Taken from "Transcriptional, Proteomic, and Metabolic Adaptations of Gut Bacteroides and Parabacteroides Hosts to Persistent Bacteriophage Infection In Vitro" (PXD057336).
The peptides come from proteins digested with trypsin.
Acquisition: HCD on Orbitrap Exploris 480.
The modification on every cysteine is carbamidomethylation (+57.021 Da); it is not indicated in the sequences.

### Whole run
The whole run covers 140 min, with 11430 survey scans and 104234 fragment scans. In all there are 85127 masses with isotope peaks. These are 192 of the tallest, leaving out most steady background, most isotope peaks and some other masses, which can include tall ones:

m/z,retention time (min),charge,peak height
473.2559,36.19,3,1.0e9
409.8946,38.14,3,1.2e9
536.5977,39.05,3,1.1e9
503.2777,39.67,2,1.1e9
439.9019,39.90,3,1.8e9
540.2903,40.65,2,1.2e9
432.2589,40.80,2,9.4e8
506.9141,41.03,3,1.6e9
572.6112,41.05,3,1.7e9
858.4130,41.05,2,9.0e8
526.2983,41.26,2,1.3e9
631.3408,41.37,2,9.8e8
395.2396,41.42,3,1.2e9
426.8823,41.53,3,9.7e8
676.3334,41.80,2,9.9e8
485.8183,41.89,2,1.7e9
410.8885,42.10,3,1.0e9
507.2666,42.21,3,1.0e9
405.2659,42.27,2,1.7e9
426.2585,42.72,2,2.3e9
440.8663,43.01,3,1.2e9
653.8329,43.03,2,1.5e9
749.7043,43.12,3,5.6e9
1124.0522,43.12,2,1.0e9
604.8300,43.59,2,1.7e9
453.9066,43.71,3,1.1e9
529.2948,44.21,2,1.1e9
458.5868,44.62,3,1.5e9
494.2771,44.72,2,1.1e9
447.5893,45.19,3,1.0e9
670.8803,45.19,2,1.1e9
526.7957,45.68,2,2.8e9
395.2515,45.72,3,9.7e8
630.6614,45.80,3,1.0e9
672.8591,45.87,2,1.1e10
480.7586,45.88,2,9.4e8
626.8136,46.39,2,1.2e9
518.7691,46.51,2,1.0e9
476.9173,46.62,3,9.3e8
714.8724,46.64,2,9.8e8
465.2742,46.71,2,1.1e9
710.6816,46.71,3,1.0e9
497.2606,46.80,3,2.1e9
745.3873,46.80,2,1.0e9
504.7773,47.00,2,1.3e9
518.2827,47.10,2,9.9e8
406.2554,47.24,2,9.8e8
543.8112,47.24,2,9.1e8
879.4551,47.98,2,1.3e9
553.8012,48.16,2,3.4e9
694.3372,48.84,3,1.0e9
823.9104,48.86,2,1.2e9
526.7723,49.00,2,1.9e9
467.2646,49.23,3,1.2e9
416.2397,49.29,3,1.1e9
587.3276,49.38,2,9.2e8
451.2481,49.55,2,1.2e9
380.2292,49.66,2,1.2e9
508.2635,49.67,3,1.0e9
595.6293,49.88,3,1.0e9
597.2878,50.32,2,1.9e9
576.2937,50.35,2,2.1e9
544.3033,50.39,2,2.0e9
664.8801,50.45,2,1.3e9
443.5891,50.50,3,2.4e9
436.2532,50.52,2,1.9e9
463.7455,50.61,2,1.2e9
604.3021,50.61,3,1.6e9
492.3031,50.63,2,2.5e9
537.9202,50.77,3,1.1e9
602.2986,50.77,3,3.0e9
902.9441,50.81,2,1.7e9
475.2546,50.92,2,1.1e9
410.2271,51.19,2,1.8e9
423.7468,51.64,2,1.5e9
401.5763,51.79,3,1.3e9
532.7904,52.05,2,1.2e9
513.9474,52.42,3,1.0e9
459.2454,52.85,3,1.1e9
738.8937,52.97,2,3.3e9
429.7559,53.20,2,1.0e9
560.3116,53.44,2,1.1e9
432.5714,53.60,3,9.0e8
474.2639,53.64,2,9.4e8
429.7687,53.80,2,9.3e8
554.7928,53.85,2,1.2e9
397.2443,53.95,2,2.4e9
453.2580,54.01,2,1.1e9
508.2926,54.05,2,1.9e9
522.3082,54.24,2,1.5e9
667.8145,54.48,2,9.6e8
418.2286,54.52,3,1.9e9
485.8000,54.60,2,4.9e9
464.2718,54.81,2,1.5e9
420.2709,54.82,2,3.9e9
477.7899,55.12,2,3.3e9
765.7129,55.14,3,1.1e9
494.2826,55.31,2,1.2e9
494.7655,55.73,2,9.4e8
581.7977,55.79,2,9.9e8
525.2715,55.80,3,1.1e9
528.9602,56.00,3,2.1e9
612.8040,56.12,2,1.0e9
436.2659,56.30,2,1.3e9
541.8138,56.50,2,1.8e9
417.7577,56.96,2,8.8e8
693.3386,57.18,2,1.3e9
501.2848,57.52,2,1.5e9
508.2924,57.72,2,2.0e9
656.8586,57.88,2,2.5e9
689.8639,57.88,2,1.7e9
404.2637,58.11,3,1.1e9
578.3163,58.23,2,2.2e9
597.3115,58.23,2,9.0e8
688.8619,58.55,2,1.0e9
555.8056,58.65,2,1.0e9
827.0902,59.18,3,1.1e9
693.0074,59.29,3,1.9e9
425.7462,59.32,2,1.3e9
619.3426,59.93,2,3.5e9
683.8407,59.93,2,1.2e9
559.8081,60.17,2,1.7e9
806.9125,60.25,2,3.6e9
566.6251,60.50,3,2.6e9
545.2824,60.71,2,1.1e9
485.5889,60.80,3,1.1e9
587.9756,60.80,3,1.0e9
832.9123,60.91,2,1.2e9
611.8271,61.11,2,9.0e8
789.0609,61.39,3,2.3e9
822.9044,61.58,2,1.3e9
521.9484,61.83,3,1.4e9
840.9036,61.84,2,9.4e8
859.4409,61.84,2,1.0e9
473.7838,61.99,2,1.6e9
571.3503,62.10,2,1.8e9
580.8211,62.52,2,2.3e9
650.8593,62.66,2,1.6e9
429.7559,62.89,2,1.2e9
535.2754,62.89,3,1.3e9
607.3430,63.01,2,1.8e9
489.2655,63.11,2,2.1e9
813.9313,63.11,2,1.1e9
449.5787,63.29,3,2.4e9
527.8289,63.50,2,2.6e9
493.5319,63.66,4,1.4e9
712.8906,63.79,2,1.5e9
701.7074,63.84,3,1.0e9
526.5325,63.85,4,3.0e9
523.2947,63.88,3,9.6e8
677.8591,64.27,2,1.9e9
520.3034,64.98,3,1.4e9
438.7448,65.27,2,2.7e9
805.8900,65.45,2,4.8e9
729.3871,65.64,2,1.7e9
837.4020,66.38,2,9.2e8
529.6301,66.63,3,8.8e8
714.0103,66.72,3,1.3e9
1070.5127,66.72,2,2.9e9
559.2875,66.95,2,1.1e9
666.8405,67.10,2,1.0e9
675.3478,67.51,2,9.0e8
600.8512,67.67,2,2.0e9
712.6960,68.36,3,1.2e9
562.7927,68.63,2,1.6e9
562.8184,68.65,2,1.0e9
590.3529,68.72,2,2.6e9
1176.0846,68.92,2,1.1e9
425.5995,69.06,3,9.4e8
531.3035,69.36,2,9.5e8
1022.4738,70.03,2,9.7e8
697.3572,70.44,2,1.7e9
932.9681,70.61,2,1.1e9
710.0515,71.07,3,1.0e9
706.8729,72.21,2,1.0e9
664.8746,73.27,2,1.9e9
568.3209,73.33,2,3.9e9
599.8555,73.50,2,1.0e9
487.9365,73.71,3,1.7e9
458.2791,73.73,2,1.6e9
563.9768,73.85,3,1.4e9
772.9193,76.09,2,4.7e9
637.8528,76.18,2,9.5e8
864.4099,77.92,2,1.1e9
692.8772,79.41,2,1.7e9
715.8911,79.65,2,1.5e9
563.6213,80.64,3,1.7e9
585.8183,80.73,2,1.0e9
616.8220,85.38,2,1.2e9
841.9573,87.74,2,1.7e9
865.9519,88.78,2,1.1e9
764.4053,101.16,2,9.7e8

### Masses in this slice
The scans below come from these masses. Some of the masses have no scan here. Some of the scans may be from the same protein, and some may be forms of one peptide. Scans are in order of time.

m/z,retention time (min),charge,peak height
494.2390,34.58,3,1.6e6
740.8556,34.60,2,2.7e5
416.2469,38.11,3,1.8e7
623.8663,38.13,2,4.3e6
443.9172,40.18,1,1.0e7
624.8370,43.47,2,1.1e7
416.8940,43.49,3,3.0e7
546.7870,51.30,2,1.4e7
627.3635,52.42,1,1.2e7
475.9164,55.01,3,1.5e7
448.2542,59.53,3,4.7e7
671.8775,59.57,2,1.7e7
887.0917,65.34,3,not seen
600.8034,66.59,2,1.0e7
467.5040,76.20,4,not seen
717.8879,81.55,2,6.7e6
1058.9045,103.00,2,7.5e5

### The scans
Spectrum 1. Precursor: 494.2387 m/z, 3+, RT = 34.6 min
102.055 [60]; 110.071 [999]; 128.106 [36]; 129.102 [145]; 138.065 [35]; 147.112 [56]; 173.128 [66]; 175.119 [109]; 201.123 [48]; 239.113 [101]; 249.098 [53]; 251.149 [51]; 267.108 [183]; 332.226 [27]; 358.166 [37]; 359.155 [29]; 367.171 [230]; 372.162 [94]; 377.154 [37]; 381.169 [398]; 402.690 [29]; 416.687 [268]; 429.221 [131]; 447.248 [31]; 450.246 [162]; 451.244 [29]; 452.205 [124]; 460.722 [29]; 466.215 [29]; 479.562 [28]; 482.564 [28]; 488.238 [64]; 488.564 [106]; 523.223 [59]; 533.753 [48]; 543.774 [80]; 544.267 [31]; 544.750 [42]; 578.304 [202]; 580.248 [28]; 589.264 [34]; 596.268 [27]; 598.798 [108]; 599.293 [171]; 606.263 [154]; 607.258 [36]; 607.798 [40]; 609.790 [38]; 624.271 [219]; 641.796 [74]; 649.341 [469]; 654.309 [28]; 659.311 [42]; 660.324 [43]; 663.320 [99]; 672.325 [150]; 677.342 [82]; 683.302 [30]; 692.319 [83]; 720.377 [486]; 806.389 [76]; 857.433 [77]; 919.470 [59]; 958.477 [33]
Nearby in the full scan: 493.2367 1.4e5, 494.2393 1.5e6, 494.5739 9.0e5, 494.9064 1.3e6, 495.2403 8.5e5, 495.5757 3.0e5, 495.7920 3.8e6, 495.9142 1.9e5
Assignments: 102.06: imm E | 110.07: imm H | 175.12: y1 | 239.11: a2 | 249.10: b2-H2O | 267.11: b2 | 367.17: a3 | 372.16: b7-H2O++ | 377.15: b3-H2O | 381.17: b7++ | 416.69: b8++ | 429.22: y8++ | 450.25: y4 | 452.21: b9++ | 488.24: precursor-H2O+++ | 488.56: precursor-NH3+++ | 523.22: b5 | 543.77: y11++ | 544.75: b11++ | 578.30: y5 | 598.80: y12-H2O++ | 599.29: y12-NH3++ | 606.26: b6-H2O | 607.80: y12++ | 624.27: b6 | 649.34: y6 | 663.32: y13-H2O++ | 672.33: y13++ | 720.38: y7 | 857.43: y8 | 958.48: y9
Ranked matches:
- HEQGATHAAQGFAR (99%)
From: Acetolactate synthase (ilvB, A0AAQ0LK78, Bacteroides intestinalis)
Further peaks fit a co-eluting peptide: VTSEM[Oxidation]IETEDGKK (3+), giving 147.11: y1 | 201.12: b2 | 332.23: y3 | 677.34: y6 | 806.39: y7 | 919.47: y8

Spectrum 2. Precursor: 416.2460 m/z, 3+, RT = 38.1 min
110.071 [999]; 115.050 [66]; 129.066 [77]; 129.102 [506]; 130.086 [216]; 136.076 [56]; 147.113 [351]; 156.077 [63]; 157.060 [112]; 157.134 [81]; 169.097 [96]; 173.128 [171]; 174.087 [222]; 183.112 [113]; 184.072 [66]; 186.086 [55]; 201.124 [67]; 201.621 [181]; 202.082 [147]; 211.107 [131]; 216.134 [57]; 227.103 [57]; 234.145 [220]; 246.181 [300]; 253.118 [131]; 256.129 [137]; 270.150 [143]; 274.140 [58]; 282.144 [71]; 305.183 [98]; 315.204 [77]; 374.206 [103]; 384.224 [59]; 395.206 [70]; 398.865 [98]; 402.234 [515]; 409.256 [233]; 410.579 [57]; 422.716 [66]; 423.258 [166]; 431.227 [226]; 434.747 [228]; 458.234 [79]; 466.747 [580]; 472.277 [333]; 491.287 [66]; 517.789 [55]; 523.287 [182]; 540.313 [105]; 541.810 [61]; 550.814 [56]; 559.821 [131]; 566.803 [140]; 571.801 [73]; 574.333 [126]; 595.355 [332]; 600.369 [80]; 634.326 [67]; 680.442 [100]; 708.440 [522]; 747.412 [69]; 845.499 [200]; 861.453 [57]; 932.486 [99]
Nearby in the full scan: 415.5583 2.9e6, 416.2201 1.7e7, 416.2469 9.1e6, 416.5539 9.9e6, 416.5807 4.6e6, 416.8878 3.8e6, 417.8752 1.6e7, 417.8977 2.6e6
Assignments: 110.07: imm H | 129.10: y1-H2O | 130.09: y1-NH3 | 147.11: y1 | 169.10: PA internal | 201.62: y4++ | 216.13: y2-H2O | 227.10: PE internal | 234.15: y2 | 256.13: PAS internal | 270.15: y5++ | 305.18: y3 | 384.22: y4-H2O | 402.23: y4 | 423.26: b7++ | 431.23: y8-NH3++ | 517.79: y9++ | 541.81: b10-H2O++ | 550.81: b10++ | 574.33: y10++ | 595.36: b5 | 680.44: a6 | 708.44: b6 | 845.50: b7 | 861.45: y8-NH3
Ranked matches:
- VIRPELHPASK (99%)
From: Acetolactate synthase (ilvB, A0AAQ0LK78, Bacteroides intestinalis)

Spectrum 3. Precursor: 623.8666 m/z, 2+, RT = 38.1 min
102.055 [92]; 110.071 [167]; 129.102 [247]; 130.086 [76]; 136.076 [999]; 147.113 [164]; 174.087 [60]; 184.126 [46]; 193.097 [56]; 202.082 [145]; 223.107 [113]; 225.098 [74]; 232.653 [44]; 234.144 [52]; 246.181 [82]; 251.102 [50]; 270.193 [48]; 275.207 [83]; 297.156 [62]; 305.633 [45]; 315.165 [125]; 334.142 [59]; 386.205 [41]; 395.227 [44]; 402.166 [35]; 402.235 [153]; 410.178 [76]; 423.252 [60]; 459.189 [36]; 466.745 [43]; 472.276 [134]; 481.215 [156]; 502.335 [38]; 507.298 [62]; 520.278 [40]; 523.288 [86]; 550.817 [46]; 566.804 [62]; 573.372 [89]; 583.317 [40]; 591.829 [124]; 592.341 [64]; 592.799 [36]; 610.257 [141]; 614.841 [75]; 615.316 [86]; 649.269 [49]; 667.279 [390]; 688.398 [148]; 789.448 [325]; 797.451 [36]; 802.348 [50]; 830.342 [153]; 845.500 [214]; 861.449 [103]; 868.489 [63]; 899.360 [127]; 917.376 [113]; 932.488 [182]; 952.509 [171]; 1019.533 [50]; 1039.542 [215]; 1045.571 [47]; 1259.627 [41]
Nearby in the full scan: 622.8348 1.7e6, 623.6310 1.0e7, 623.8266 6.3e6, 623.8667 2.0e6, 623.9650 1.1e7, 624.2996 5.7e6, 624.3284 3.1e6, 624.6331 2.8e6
Same neutral mass as scan 2, at another charge and at about the same time. Shared peaks include that scan's b7, b7++, b10++, y1, y2 and y4.
Assignments: 102.06: imm E | 110.07: imm H | 129.10: y1-H2O | 130.09: y1-NH3 | 147.11: y1 | 234.14: y2 | 402.24: y4 | 423.25: b7++ | 507.30: b9++ | 550.82: b10++ | 845.50: b7 | 861.45: y8-NH3
Ranked matches:
- VIRPELHPASK (90%)
From: Acetolactate synthase (ilvB, A0AAQ0LK78, Bacteroides intestinalis)
Further peaks fit a co-eluting peptide: NSLANM[Oxidation]KPEVK (2+), giving 202.08: b2 | 246.18: y2 | 315.17: b3 | 386.21: b4 | 472.28: y4 | 932.49: y8 | 1045.57: y9

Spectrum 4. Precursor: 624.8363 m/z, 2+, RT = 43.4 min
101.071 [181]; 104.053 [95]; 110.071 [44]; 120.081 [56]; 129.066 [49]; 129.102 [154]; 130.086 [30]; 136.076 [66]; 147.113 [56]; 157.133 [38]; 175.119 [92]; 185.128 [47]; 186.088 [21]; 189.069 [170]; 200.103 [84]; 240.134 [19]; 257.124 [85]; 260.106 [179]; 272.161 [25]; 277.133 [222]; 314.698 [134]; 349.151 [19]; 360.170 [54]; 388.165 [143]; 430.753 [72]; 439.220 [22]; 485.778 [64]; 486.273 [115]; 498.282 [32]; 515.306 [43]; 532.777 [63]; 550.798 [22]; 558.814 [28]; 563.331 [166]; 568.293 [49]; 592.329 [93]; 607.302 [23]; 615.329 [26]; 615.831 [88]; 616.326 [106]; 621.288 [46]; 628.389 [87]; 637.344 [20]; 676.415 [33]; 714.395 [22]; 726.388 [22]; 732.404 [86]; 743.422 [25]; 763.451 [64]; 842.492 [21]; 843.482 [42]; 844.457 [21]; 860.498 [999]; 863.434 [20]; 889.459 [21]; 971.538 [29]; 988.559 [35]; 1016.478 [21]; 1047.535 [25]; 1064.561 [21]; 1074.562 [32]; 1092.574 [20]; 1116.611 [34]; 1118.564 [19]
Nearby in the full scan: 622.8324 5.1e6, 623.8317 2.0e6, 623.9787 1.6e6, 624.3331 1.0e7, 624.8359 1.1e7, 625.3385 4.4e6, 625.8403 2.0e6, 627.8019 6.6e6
Assignments: 136.08: imm Y | 157.13: a2 | 175.12: y1 | 185.13: b2 | 272.16: b3 | 314.70: y5++ | 498.28: y4-NH3 | 515.31: y4 | 532.78: y9++ | 568.29: y10++ | 615.83: precursor-H2O++ | 616.33: precursor-NH3++ | 621.29: b6 | 628.39: y5 | 726.39: y6-NH3 | 743.42: y6 | 889.46: y7-NH3 | 1074.56: b10 | 1118.56: y10-NH3
Ranked matches:
- IASAYDIPSRR (95%)
From: Acetolactate synthase (ilvB, A0AAQ0LK78, Bacteroides intestinalis)
Further peaks fit a co-eluting peptide: MGAQPSLPYRK (2+), giving 147.11: y1 | 189.07: b2 | 260.11: b3 | 388.17: b4 | 563.33: y4 | 676.42: y5 | 763.45: y6 | 860.50: y7 | 988.56: y8 | 1116.61: y10

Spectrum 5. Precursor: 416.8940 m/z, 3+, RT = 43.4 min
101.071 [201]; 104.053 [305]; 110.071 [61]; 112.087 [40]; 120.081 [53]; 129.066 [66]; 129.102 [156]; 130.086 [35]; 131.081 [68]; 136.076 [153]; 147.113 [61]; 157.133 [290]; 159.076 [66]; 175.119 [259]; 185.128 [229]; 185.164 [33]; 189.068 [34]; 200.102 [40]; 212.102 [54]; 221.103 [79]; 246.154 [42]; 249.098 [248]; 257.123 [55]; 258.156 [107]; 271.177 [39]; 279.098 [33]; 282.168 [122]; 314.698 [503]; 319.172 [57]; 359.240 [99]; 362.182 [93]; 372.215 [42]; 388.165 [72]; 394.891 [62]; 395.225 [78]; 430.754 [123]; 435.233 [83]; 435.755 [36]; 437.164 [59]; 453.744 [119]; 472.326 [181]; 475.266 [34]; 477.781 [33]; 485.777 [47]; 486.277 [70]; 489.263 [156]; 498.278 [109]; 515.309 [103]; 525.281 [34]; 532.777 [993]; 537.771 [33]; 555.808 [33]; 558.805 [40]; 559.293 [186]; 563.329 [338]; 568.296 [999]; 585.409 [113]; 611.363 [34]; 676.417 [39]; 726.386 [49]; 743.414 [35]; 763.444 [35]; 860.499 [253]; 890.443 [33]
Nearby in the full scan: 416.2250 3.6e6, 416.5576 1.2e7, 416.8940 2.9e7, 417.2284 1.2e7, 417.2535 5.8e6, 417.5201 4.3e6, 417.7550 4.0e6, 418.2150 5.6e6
Same neutral mass as scan 4, at another charge and at about the same time. Recurring here: scan 4's b2, y1, y4, y5++, y6, y9++ and y10++.
Assignments: 112.09: imm R-NH3 | 131.08: AS-CO internal | 136.08: imm Y | 157.13: a2 | 159.08: AS internal | 175.12: y1 | 185.13: b2 | 258.16: y4++ | 279.10: YD internal | 314.70: y5++ | 372.22: y6++ | 437.16: SAYD internal | 453.74: y7++ | 489.26: y8++ | 498.28: y4-NH3 | 515.31: y4 | 532.78: y9++ | 559.29: y10-H2O++ | 568.30: y10++ | 611.36: y5-NH3 | 726.39: y6-NH3 | 743.41: y6
Ranked matches:
- IASAYDIPSRR (99%)
From: Acetolactate synthase (ilvB, A0AAQ0LK78, Bacteroides intestinalis)

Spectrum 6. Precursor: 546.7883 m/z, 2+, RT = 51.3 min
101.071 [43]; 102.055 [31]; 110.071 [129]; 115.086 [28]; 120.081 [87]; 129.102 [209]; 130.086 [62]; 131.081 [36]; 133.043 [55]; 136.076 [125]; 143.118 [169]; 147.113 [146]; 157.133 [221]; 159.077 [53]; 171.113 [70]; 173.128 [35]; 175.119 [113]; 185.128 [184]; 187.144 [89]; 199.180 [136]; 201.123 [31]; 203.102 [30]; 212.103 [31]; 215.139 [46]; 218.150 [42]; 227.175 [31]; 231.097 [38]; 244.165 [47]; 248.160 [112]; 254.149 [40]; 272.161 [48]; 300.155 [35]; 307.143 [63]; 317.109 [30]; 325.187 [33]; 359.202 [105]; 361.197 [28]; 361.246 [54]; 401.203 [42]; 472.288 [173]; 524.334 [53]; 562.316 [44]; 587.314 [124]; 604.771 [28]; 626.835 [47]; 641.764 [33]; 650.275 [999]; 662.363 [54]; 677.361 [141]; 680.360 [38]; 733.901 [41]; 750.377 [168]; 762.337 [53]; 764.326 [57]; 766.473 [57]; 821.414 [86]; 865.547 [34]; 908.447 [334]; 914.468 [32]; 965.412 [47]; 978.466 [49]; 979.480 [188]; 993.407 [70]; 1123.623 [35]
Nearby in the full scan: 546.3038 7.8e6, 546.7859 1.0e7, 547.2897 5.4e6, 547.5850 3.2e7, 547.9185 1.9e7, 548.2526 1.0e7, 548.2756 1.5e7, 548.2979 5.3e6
Against scan 4, the neutral mass is about 156.10 Da lighter. The peaks in common include scan 4's b2, b3 and y1. Shifted by that mass: that scan's y4 to 359.20 (y3 here), y5 to 472.29 (y4 here), y6 to 587.31 (y5 here).
Assignments: 136.08: imm Y | 157.13: a2 | 175.12: y1 | 185.13: b2 | 244.17: a3 | 254.15: b3-H2O | 272.16: b3 | 325.19: b4-H2O | 359.20: y3 | 472.29: y4 | 587.31: y5 | 750.38: y6 | 821.41: y7 | 908.45: y8 | 979.48: y9
Ranked matches:
- IASAYDIPSR (99%)
From: Acetolactate synthase (ilvB, A0AAQ0LK78, Bacteroides intestinalis)

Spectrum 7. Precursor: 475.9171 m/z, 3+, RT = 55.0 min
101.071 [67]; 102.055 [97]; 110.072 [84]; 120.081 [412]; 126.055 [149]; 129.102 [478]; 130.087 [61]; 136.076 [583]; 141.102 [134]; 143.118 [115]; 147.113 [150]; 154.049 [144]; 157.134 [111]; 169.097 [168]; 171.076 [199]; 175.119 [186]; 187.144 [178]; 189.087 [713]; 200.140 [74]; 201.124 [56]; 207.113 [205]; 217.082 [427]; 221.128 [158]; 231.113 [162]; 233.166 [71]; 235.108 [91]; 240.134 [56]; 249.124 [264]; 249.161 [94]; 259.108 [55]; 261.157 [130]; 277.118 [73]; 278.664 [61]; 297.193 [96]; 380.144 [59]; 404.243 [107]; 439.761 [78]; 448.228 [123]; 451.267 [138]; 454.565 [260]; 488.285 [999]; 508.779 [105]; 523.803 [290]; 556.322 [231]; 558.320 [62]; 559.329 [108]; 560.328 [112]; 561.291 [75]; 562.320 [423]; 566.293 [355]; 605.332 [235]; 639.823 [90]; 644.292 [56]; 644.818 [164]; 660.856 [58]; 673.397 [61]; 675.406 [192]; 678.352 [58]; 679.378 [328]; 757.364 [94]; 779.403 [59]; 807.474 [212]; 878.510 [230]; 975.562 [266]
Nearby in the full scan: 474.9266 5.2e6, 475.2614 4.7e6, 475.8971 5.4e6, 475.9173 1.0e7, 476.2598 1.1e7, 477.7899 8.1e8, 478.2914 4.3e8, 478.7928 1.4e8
Assignments: 102.06: imm E | 136.08: imm Y | 141.10: AP-CO internal | 169.10: AP internal | 175.12: y1 | 189.09: a2 | 200.14: AK internal | 207.11: YA-CO internal | 217.08: b2 | 235.11: YA internal | 240.13: APA internal | 297.19: PAK internal | 380.14: b3 | 404.24: y6++ | 439.76: y7++ | 451.27: y3 | 488.29: y8++ | 523.80: y9++ | 566.29: y4 | 605.33: y10++ | 660.86: y11-H2O++ | 679.38: y5 | 807.47: y6 | 878.51: y7 | 975.56: y8
Ranked matches:
- SEYAPAKLDYIR (99%)
From: Acetolactate synthase (ilvB, A0AAQ0LK78, Bacteroides intestinalis)

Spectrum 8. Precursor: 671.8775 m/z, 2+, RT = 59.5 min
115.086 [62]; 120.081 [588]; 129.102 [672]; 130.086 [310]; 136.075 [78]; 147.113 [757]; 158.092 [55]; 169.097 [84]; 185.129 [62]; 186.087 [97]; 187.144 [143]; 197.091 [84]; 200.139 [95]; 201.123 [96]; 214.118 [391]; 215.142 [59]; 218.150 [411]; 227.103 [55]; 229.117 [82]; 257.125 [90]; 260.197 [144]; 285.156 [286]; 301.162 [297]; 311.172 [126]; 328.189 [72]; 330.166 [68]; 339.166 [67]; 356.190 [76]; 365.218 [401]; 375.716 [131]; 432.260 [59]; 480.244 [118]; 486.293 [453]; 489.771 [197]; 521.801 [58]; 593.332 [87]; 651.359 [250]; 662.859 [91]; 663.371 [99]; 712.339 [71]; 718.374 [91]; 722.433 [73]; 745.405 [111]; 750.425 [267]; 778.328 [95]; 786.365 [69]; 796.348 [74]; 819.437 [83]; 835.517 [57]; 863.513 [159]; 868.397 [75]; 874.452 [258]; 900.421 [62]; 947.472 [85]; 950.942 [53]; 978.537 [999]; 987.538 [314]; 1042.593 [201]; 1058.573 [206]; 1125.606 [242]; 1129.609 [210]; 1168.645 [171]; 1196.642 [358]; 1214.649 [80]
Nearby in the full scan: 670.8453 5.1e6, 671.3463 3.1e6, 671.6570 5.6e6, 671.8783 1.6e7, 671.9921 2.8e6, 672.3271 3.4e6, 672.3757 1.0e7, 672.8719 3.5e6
Assignments: 120.08: imm F | 129.10: y1-H2O | 130.09: y1-NH3 | 147.11: y1 | 200.14: y2-H2O | 201.12: y2-NH3 | 218.15: y2 | 229.12: LD internal | 301.16: b3 | 328.19: VLD internal | 365.22: y3 | 375.72: b8++ | 432.26: b9++ | 480.24: y4 | 489.77: b10++ | 521.80: y10++ | 593.33: y5 | 651.36: b7 | 722.43: a8 | 750.43: b8 | 835.52: a9 | 863.51: b9 | 978.54: b10 | 1042.59: y10 | 1125.61: b11 | 1168.65: a12 | 1196.64: b12
Ranked matches:
- SGRPGPVVLDFAK (99%)
From: Acetolactate synthase (ilvB, A0AAQ0LK78, Bacteroides intestinalis)
Further peaks fit a co-eluting peptide: VNAALENEEIIK (2+), giving 214.12: b2 | 260.20: y2 | 285.16: b3 | 356.19: b4 | 745.41: y6 | 874.45: y7 | 987.54: y8 | 1058.57: y9 | 1129.61: y10

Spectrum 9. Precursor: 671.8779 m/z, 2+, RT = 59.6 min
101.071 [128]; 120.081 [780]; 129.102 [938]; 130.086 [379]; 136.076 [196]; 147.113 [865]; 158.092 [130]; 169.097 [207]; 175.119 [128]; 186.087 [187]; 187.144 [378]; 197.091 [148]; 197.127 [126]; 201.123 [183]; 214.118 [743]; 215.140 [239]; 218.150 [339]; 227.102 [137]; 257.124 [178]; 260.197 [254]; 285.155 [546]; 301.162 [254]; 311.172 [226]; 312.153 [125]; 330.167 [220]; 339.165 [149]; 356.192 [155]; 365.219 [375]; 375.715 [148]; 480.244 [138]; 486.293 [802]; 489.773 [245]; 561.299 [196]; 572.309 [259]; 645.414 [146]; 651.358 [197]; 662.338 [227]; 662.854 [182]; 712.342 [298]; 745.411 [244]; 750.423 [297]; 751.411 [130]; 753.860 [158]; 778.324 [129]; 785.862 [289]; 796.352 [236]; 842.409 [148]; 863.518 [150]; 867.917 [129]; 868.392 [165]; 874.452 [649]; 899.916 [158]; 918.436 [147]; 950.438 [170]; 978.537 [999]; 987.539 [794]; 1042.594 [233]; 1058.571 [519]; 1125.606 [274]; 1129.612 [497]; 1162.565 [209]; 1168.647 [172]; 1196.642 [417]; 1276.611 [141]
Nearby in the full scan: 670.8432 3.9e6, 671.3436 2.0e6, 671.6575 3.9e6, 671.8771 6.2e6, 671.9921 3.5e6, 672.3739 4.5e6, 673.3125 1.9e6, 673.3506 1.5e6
The same precursor as scan 8 and at about the same time. The peaks in common include scan 8's b10++, b11, b12, y1, y2, y3, y4 and y10.
Assignments: 120.08: imm F | 129.10: y1-H2O | 130.09: y1-NH3 | 147.11: y1 | 201.12: y2-NH3 | 218.15: y2 | 301.16: b3 | 365.22: y3 | 375.72: b8++ | 480.24: y4 | 489.77: b10++ | 651.36: b7 | 750.42: b8 | 863.52: b9 | 978.54: b10 | 1042.59: y10 | 1125.61: b11 | 1168.65: a12 | 1196.64: b12
Ranked matches:
- SGRPGPVVLDFAK (99%)
From: Acetolactate synthase (ilvB, A0AAQ0LK78, Bacteroides intestinalis)
Further peaks fit a co-eluting peptide: VNAALENEEIIK (2+), giving 214.12: b2 | 260.20: y2 | 285.16: b3 | 356.19: b4 | 745.41: y6 | 874.45: y7 | 987.54: y8 | 1058.57: y9 | 1129.61: y10

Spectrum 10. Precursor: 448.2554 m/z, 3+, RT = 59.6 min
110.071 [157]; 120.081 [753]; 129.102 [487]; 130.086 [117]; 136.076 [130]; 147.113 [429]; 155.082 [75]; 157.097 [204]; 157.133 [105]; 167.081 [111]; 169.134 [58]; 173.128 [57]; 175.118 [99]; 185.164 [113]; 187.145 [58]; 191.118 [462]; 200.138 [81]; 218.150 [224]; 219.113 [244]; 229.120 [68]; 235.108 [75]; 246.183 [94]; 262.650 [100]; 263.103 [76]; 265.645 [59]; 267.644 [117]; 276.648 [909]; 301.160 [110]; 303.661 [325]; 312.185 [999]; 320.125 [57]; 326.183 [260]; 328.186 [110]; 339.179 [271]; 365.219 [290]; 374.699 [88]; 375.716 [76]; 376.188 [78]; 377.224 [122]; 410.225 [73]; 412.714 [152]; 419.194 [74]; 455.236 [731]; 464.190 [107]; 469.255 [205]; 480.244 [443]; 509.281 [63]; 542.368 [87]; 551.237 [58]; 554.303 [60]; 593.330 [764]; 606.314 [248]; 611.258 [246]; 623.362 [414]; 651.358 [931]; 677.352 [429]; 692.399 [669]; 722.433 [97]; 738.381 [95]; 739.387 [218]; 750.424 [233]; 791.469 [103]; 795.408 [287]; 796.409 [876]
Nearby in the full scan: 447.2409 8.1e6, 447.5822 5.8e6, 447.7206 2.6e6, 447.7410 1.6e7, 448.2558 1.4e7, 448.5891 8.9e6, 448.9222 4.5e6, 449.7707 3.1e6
The same neutral mass as scan 9, in a different charge state and at about the same time. The peaks in common include scan 9's b3, b7, b8, b8++, y1, y2, y3 and y4.
Assignments: 120.08: imm F | 129.10: y1-H2O | 130.09: y1-NH3 | 147.11: y1 | 155.08: PG internal | 191.12: FA-CO internal | 200.14: y2-H2O | 218.15: y2 | 219.11: FA internal | 229.12: LD internal | 235.11: DF-CO internal | 263.10: DF internal | 267.64: b6-H2O++ | 276.65: b6++ | 301.16: b3 | 326.18: b7++ | 328.19: VLD internal | 365.22: y3 | 375.72: b8++ | 376.19: LDF internal | 455.24: b5 | 480.24: y4 | 554.30: b11-H2O++ | 593.33: y5 | 651.36: b7 | 692.40: y6 | 722.43: a8 | 750.42: b8 | 791.47: y7
Ranked matches:
- SGRPGPVVLDFAK (99%)
From: Acetolactate synthase (ilvB, A0AAQ0LK78, Bacteroides intestinalis)
Further peaks fit a co-eluting peptide: VGDFVMVK (2+), giving 157.10: b2 | 246.18: y2 | 377.22: y3 | 419.19: b4 | 623.36: y5 | 738.38: y6 | 795.41: y7

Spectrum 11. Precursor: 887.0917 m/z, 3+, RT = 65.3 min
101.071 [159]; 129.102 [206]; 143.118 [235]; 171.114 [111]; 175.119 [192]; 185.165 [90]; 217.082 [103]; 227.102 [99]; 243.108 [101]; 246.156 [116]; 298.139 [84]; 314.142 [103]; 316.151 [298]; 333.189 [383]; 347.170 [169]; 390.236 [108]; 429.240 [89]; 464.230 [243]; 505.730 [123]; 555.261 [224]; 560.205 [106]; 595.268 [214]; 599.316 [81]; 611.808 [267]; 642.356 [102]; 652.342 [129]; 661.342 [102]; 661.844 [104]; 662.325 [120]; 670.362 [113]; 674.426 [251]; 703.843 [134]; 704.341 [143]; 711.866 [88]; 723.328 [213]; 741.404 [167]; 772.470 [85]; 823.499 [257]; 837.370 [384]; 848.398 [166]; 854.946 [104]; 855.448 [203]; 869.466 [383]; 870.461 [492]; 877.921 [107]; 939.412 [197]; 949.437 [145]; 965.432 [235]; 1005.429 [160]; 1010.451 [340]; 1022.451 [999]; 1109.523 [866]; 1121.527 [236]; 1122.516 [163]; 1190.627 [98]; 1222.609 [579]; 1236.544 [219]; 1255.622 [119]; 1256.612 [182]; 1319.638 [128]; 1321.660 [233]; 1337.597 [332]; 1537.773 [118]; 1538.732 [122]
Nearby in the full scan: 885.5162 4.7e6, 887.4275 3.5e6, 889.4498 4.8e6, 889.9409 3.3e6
Assignments: 101.07: imm Q | 143.12: a2 | 171.11: b2 | 175.12: y1 | 217.08: SE internal | 243.11: QN internal | 246.16: y2 | 298.14: y5++ | 316.15: VSE internal | 333.19: y3 | 464.23: y4 | 505.73: b10++ | 555.26: b11++ | 595.27: y5 | 611.81: b12++ | 652.34: b13-H2O++ | 661.34: b13++ | 661.84: b13++ iso1 | 711.87: b14++ | 723.33: y6 | 837.37: y7 | 939.41: b9 | 965.43: y8 | 1005.43: y9-NH3 | 1010.45: b10 | 1022.45: y9 | 1109.52: b11 | 1121.53: y10 | 1222.61: b12 | 1236.54: y11 | 1337.60: y12
Ranked matches:
- AVSEATNHEAVLVTDVGQNQMMSAR via the M+1 peak (99%)
From: Acetolactate synthase (ilvB, A0AAQ0LK78, Bacteroides intestinalis)

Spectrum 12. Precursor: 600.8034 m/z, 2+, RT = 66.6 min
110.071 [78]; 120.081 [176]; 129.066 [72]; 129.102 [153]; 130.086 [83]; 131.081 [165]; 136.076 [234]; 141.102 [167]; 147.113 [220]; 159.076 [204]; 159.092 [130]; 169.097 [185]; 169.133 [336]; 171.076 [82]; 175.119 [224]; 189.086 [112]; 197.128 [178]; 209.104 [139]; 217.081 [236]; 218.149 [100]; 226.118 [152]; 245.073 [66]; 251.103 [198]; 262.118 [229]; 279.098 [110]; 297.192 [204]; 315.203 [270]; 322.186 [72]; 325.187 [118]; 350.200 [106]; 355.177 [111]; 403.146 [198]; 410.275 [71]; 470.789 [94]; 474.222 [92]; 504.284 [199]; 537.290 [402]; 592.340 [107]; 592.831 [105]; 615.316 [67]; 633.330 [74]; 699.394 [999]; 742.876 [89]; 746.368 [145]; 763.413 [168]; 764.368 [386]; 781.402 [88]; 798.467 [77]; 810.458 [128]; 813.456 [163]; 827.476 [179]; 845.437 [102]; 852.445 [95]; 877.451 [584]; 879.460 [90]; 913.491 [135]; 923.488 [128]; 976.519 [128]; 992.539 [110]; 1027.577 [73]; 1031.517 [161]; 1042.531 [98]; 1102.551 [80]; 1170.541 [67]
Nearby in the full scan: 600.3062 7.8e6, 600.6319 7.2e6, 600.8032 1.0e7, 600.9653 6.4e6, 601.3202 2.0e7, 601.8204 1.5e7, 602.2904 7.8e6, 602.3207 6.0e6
Assignments: 131.08: a2 | 159.08: b2 | 159.09: imm W | 175.12: y1 | 350.20: y6++ | 355.18: PWA internal | 403.15: b4 | 699.39: y6 | 798.47: y7 | 913.49: y8 | 1042.53: y9
Ranked matches:
- SAEDVPWAVAR (99%)
From: Acetolactate synthase (ilvB, A0AAQ0LK78, Bacteroides intestinalis)
Further peaks fit a co-eluting peptide: AGPVLMEPIM[Oxidation]K (2+), giving 129.07: b2 | 147.11: y1 | 226.12: b3 | 325.19: b4 | 504.28: y4 | 633.33: y5 | 764.37: y6 | 877.45: y7 | 976.52: y8

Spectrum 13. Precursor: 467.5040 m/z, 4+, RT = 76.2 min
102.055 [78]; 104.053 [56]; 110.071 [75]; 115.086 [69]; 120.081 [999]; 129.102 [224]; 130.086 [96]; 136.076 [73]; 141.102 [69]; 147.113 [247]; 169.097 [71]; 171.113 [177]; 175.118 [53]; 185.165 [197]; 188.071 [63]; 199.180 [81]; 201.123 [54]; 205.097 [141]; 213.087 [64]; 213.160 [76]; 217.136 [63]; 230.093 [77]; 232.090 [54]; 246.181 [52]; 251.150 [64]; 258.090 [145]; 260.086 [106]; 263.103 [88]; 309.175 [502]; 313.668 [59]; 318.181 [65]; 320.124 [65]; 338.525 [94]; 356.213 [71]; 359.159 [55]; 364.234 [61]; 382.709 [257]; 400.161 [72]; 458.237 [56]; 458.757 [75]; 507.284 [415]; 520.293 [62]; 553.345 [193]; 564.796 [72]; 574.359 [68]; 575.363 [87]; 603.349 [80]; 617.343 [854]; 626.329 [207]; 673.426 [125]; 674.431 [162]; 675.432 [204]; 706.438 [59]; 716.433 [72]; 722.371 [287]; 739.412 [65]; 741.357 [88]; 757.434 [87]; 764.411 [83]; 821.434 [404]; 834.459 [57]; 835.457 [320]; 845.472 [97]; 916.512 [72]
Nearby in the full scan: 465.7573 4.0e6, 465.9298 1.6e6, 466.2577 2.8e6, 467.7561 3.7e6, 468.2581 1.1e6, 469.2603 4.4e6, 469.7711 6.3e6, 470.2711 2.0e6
Assignments: 102.06: imm E | 110.07: imm H | 120.08: imm F | 129.10: y1-H2O | 130.09: y1-NH3 | 147.11: y1 | 199.18: a2 | 246.18: y2 | 313.67: b5++ | 338.53: y9+++ | 364.23: b3 | 400.16: HFD internal | 458.76: y8++ | 507.28: y9++ | 564.80: y10++ | 603.35: y5 | 626.33: b5 | 716.43: y6 | 739.41: b6 | 845.47: y7 | 916.51: y8
Ranked matches:
- IIHFDIDPAEIDKNVK (99%)
From: Acetolactate synthase (ilvB, A0AAQ0LK78, Bacteroides intestinalis)
Further peaks fit a co-eluting peptide: IGFPVM[Oxidation]VR (2+), giving 171.11: b2 | 175.12: y1 | 318.18: b3 | 520.29: y4 | 617.34: y5 | 764.41: y6 | 821.43: y7

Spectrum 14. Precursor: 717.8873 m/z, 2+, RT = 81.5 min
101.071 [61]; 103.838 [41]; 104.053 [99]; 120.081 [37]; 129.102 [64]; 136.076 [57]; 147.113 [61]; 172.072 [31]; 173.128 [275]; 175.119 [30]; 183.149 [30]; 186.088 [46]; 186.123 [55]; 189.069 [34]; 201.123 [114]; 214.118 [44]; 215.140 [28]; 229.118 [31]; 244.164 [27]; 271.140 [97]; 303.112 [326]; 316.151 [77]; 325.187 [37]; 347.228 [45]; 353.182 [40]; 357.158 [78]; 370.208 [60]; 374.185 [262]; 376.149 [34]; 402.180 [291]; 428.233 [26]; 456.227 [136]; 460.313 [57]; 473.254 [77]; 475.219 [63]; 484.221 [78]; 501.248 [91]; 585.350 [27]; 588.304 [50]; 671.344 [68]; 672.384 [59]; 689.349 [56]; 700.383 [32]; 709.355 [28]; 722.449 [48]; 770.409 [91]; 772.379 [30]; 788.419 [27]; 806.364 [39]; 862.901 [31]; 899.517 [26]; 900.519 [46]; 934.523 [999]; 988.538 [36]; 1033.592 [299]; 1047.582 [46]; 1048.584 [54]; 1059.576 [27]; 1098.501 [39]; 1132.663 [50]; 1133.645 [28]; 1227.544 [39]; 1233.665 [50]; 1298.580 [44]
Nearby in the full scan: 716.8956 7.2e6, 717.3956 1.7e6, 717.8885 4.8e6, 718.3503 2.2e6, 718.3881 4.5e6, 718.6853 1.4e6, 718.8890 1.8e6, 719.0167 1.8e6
Assignments: 104.05: imm M | 129.10: y1-H2O | 136.08: imm Y | 147.11: y1 | 172.07: GN internal | 186.12: NV-CO internal | 189.07: b2 | 214.12: NV internal | 215.14: LT internal | 271.14: GNV internal | 303.11: b3 | 347.23: y3 | 370.21: GNVV internal | 374.19: a4 | 376.15: PDY internal | 402.18: b4 | 460.31: y4 | 473.25: a5 | 475.22: VPDY internal | 484.22: b5-NH3 | 501.25: b5 | 588.30: PDYVL internal | 689.35: PDYVLT internal | 722.45: y6 | 934.52: y8 | 1033.59: y9 | 1132.66: y10
Ranked matches:
- MGNVVPDYVLTVK (99%)
From: Metallophosphatase (DWX27_06700, A0AAQ0RU54, Bacteroides intestinalis)
Further peaks fit a co-eluting peptide: TVDLLGQQAEYYLNHTCK (3+), giving 201.12: b2 | 316.15: b3 | 772.38: y6 | 1098.50: y8 | 1227.54: y9 | 1298.58: y10

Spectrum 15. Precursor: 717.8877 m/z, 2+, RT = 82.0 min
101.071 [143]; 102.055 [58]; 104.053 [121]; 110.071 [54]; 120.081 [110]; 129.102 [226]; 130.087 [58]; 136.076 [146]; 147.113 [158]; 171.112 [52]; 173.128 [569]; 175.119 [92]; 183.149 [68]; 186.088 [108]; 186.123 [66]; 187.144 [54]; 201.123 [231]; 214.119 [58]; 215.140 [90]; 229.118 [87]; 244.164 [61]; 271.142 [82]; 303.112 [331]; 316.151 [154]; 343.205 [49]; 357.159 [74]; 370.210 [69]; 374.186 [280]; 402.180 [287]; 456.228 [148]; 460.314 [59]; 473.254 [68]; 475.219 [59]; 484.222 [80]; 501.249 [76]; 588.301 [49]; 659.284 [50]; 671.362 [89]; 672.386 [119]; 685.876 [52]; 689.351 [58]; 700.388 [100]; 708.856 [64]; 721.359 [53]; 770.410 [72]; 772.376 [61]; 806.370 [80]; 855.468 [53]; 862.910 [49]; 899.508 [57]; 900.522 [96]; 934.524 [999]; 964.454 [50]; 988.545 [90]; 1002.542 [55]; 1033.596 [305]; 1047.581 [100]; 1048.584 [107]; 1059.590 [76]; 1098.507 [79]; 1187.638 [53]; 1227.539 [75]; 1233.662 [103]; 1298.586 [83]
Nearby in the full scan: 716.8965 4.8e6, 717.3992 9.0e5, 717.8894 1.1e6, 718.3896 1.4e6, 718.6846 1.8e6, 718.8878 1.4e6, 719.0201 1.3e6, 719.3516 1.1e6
Same precursor as scan 14 and at about the same time. The peaks in common include that scan's b3, b4, b5, y1, y4, y8 and y9.
Assignments: 104.05: imm M | 129.10: y1-H2O | 130.09: y1-NH3 | 136.08: imm Y | 147.11: y1 | 271.14: GNV internal | 303.11: b3 | 370.21: GNVV internal | 374.19: a4 | 402.18: b4 | 460.31: y4 | 473.25: a5 | 475.22: VPDY internal | 484.22: b5-NH3 | 501.25: b5 | 588.30: PDYVL internal | 689.35: PDYVLT internal | 934.52: y8 | 1033.60: y9
Ranked matches:
- MGNVVPDYVLTVK (90%)
From: Metallophosphatase (DWX27_06700, A0AAQ0RU54, Bacteroides intestinalis)
Further peaks fit a co-eluting peptide: TVDLLGQQAEYYLNHTCK (3+), giving 201.12: b2 | 316.15: b3 | 772.38: y6 | 1098.51: y8 | 1227.54: y9 | 1298.59: y10

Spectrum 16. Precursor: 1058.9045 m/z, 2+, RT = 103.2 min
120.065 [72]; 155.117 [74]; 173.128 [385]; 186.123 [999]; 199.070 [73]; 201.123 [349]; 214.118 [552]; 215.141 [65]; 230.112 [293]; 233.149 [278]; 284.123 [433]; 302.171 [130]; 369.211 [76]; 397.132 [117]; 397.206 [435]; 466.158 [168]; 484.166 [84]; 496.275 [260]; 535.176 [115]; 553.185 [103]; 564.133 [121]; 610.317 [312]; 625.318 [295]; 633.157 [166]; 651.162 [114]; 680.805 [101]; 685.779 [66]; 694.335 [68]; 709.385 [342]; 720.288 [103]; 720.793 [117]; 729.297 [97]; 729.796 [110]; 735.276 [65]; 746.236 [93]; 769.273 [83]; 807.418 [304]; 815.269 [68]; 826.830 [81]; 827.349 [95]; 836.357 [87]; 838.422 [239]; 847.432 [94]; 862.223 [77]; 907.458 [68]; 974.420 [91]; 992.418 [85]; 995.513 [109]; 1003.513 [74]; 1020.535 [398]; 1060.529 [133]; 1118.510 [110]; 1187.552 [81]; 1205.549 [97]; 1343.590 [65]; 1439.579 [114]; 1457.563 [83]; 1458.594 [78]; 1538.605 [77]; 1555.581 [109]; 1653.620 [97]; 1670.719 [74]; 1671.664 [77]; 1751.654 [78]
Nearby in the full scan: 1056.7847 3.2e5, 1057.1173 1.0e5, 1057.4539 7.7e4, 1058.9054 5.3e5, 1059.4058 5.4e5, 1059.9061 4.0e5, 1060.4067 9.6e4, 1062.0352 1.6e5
Assignments: none
Ranked matches: no peptide assigned

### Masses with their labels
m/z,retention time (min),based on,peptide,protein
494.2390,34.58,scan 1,HEQGATHAAQGFAR,ilvB
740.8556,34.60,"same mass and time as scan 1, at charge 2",HEQGATHAAQGFAR,ilvB
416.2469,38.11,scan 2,VIRPELHPASK,ilvB
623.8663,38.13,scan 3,VIRPELHPASK,ilvB
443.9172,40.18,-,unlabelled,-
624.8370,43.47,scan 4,IASAYDIPSRR,ilvB
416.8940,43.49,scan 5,IASAYDIPSRR,ilvB
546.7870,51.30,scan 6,IASAYDIPSR,ilvB
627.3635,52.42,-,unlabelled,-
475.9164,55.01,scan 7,SEYAPAKLDYIR,ilvB
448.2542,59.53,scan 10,SGRPGPVVLDFAK,ilvB
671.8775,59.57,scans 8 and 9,SGRPGPVVLDFAK,ilvB
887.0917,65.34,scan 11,AVSEATNHEAVLVTDVGQNQMMSAR via the M+1 peak,ilvB
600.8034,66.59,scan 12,SAEDVPWAVAR,ilvB
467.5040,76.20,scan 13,IIHFDIDPAEIDKNVK,ilvB
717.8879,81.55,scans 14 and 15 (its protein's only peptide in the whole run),MGNVVPDYVLTVK,Metallophosphatase (A0AAQ0RU54) (rests on one peptide)
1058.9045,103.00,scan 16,unlabelled,-

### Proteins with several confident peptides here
- Scans 1, 2, 3, 4, 5, 6, 7, 8, 9, 10, 11, 12 and 13: 9 peptides of Acetolactate synthase (ilvB, A0AAQ0LK78, Bacteroides intestinalis). These scans cover residues 52-65, 136-146, 153-165, 172-183, 300-315, 358-368, 378-402 and 504-514 of its 564 residues.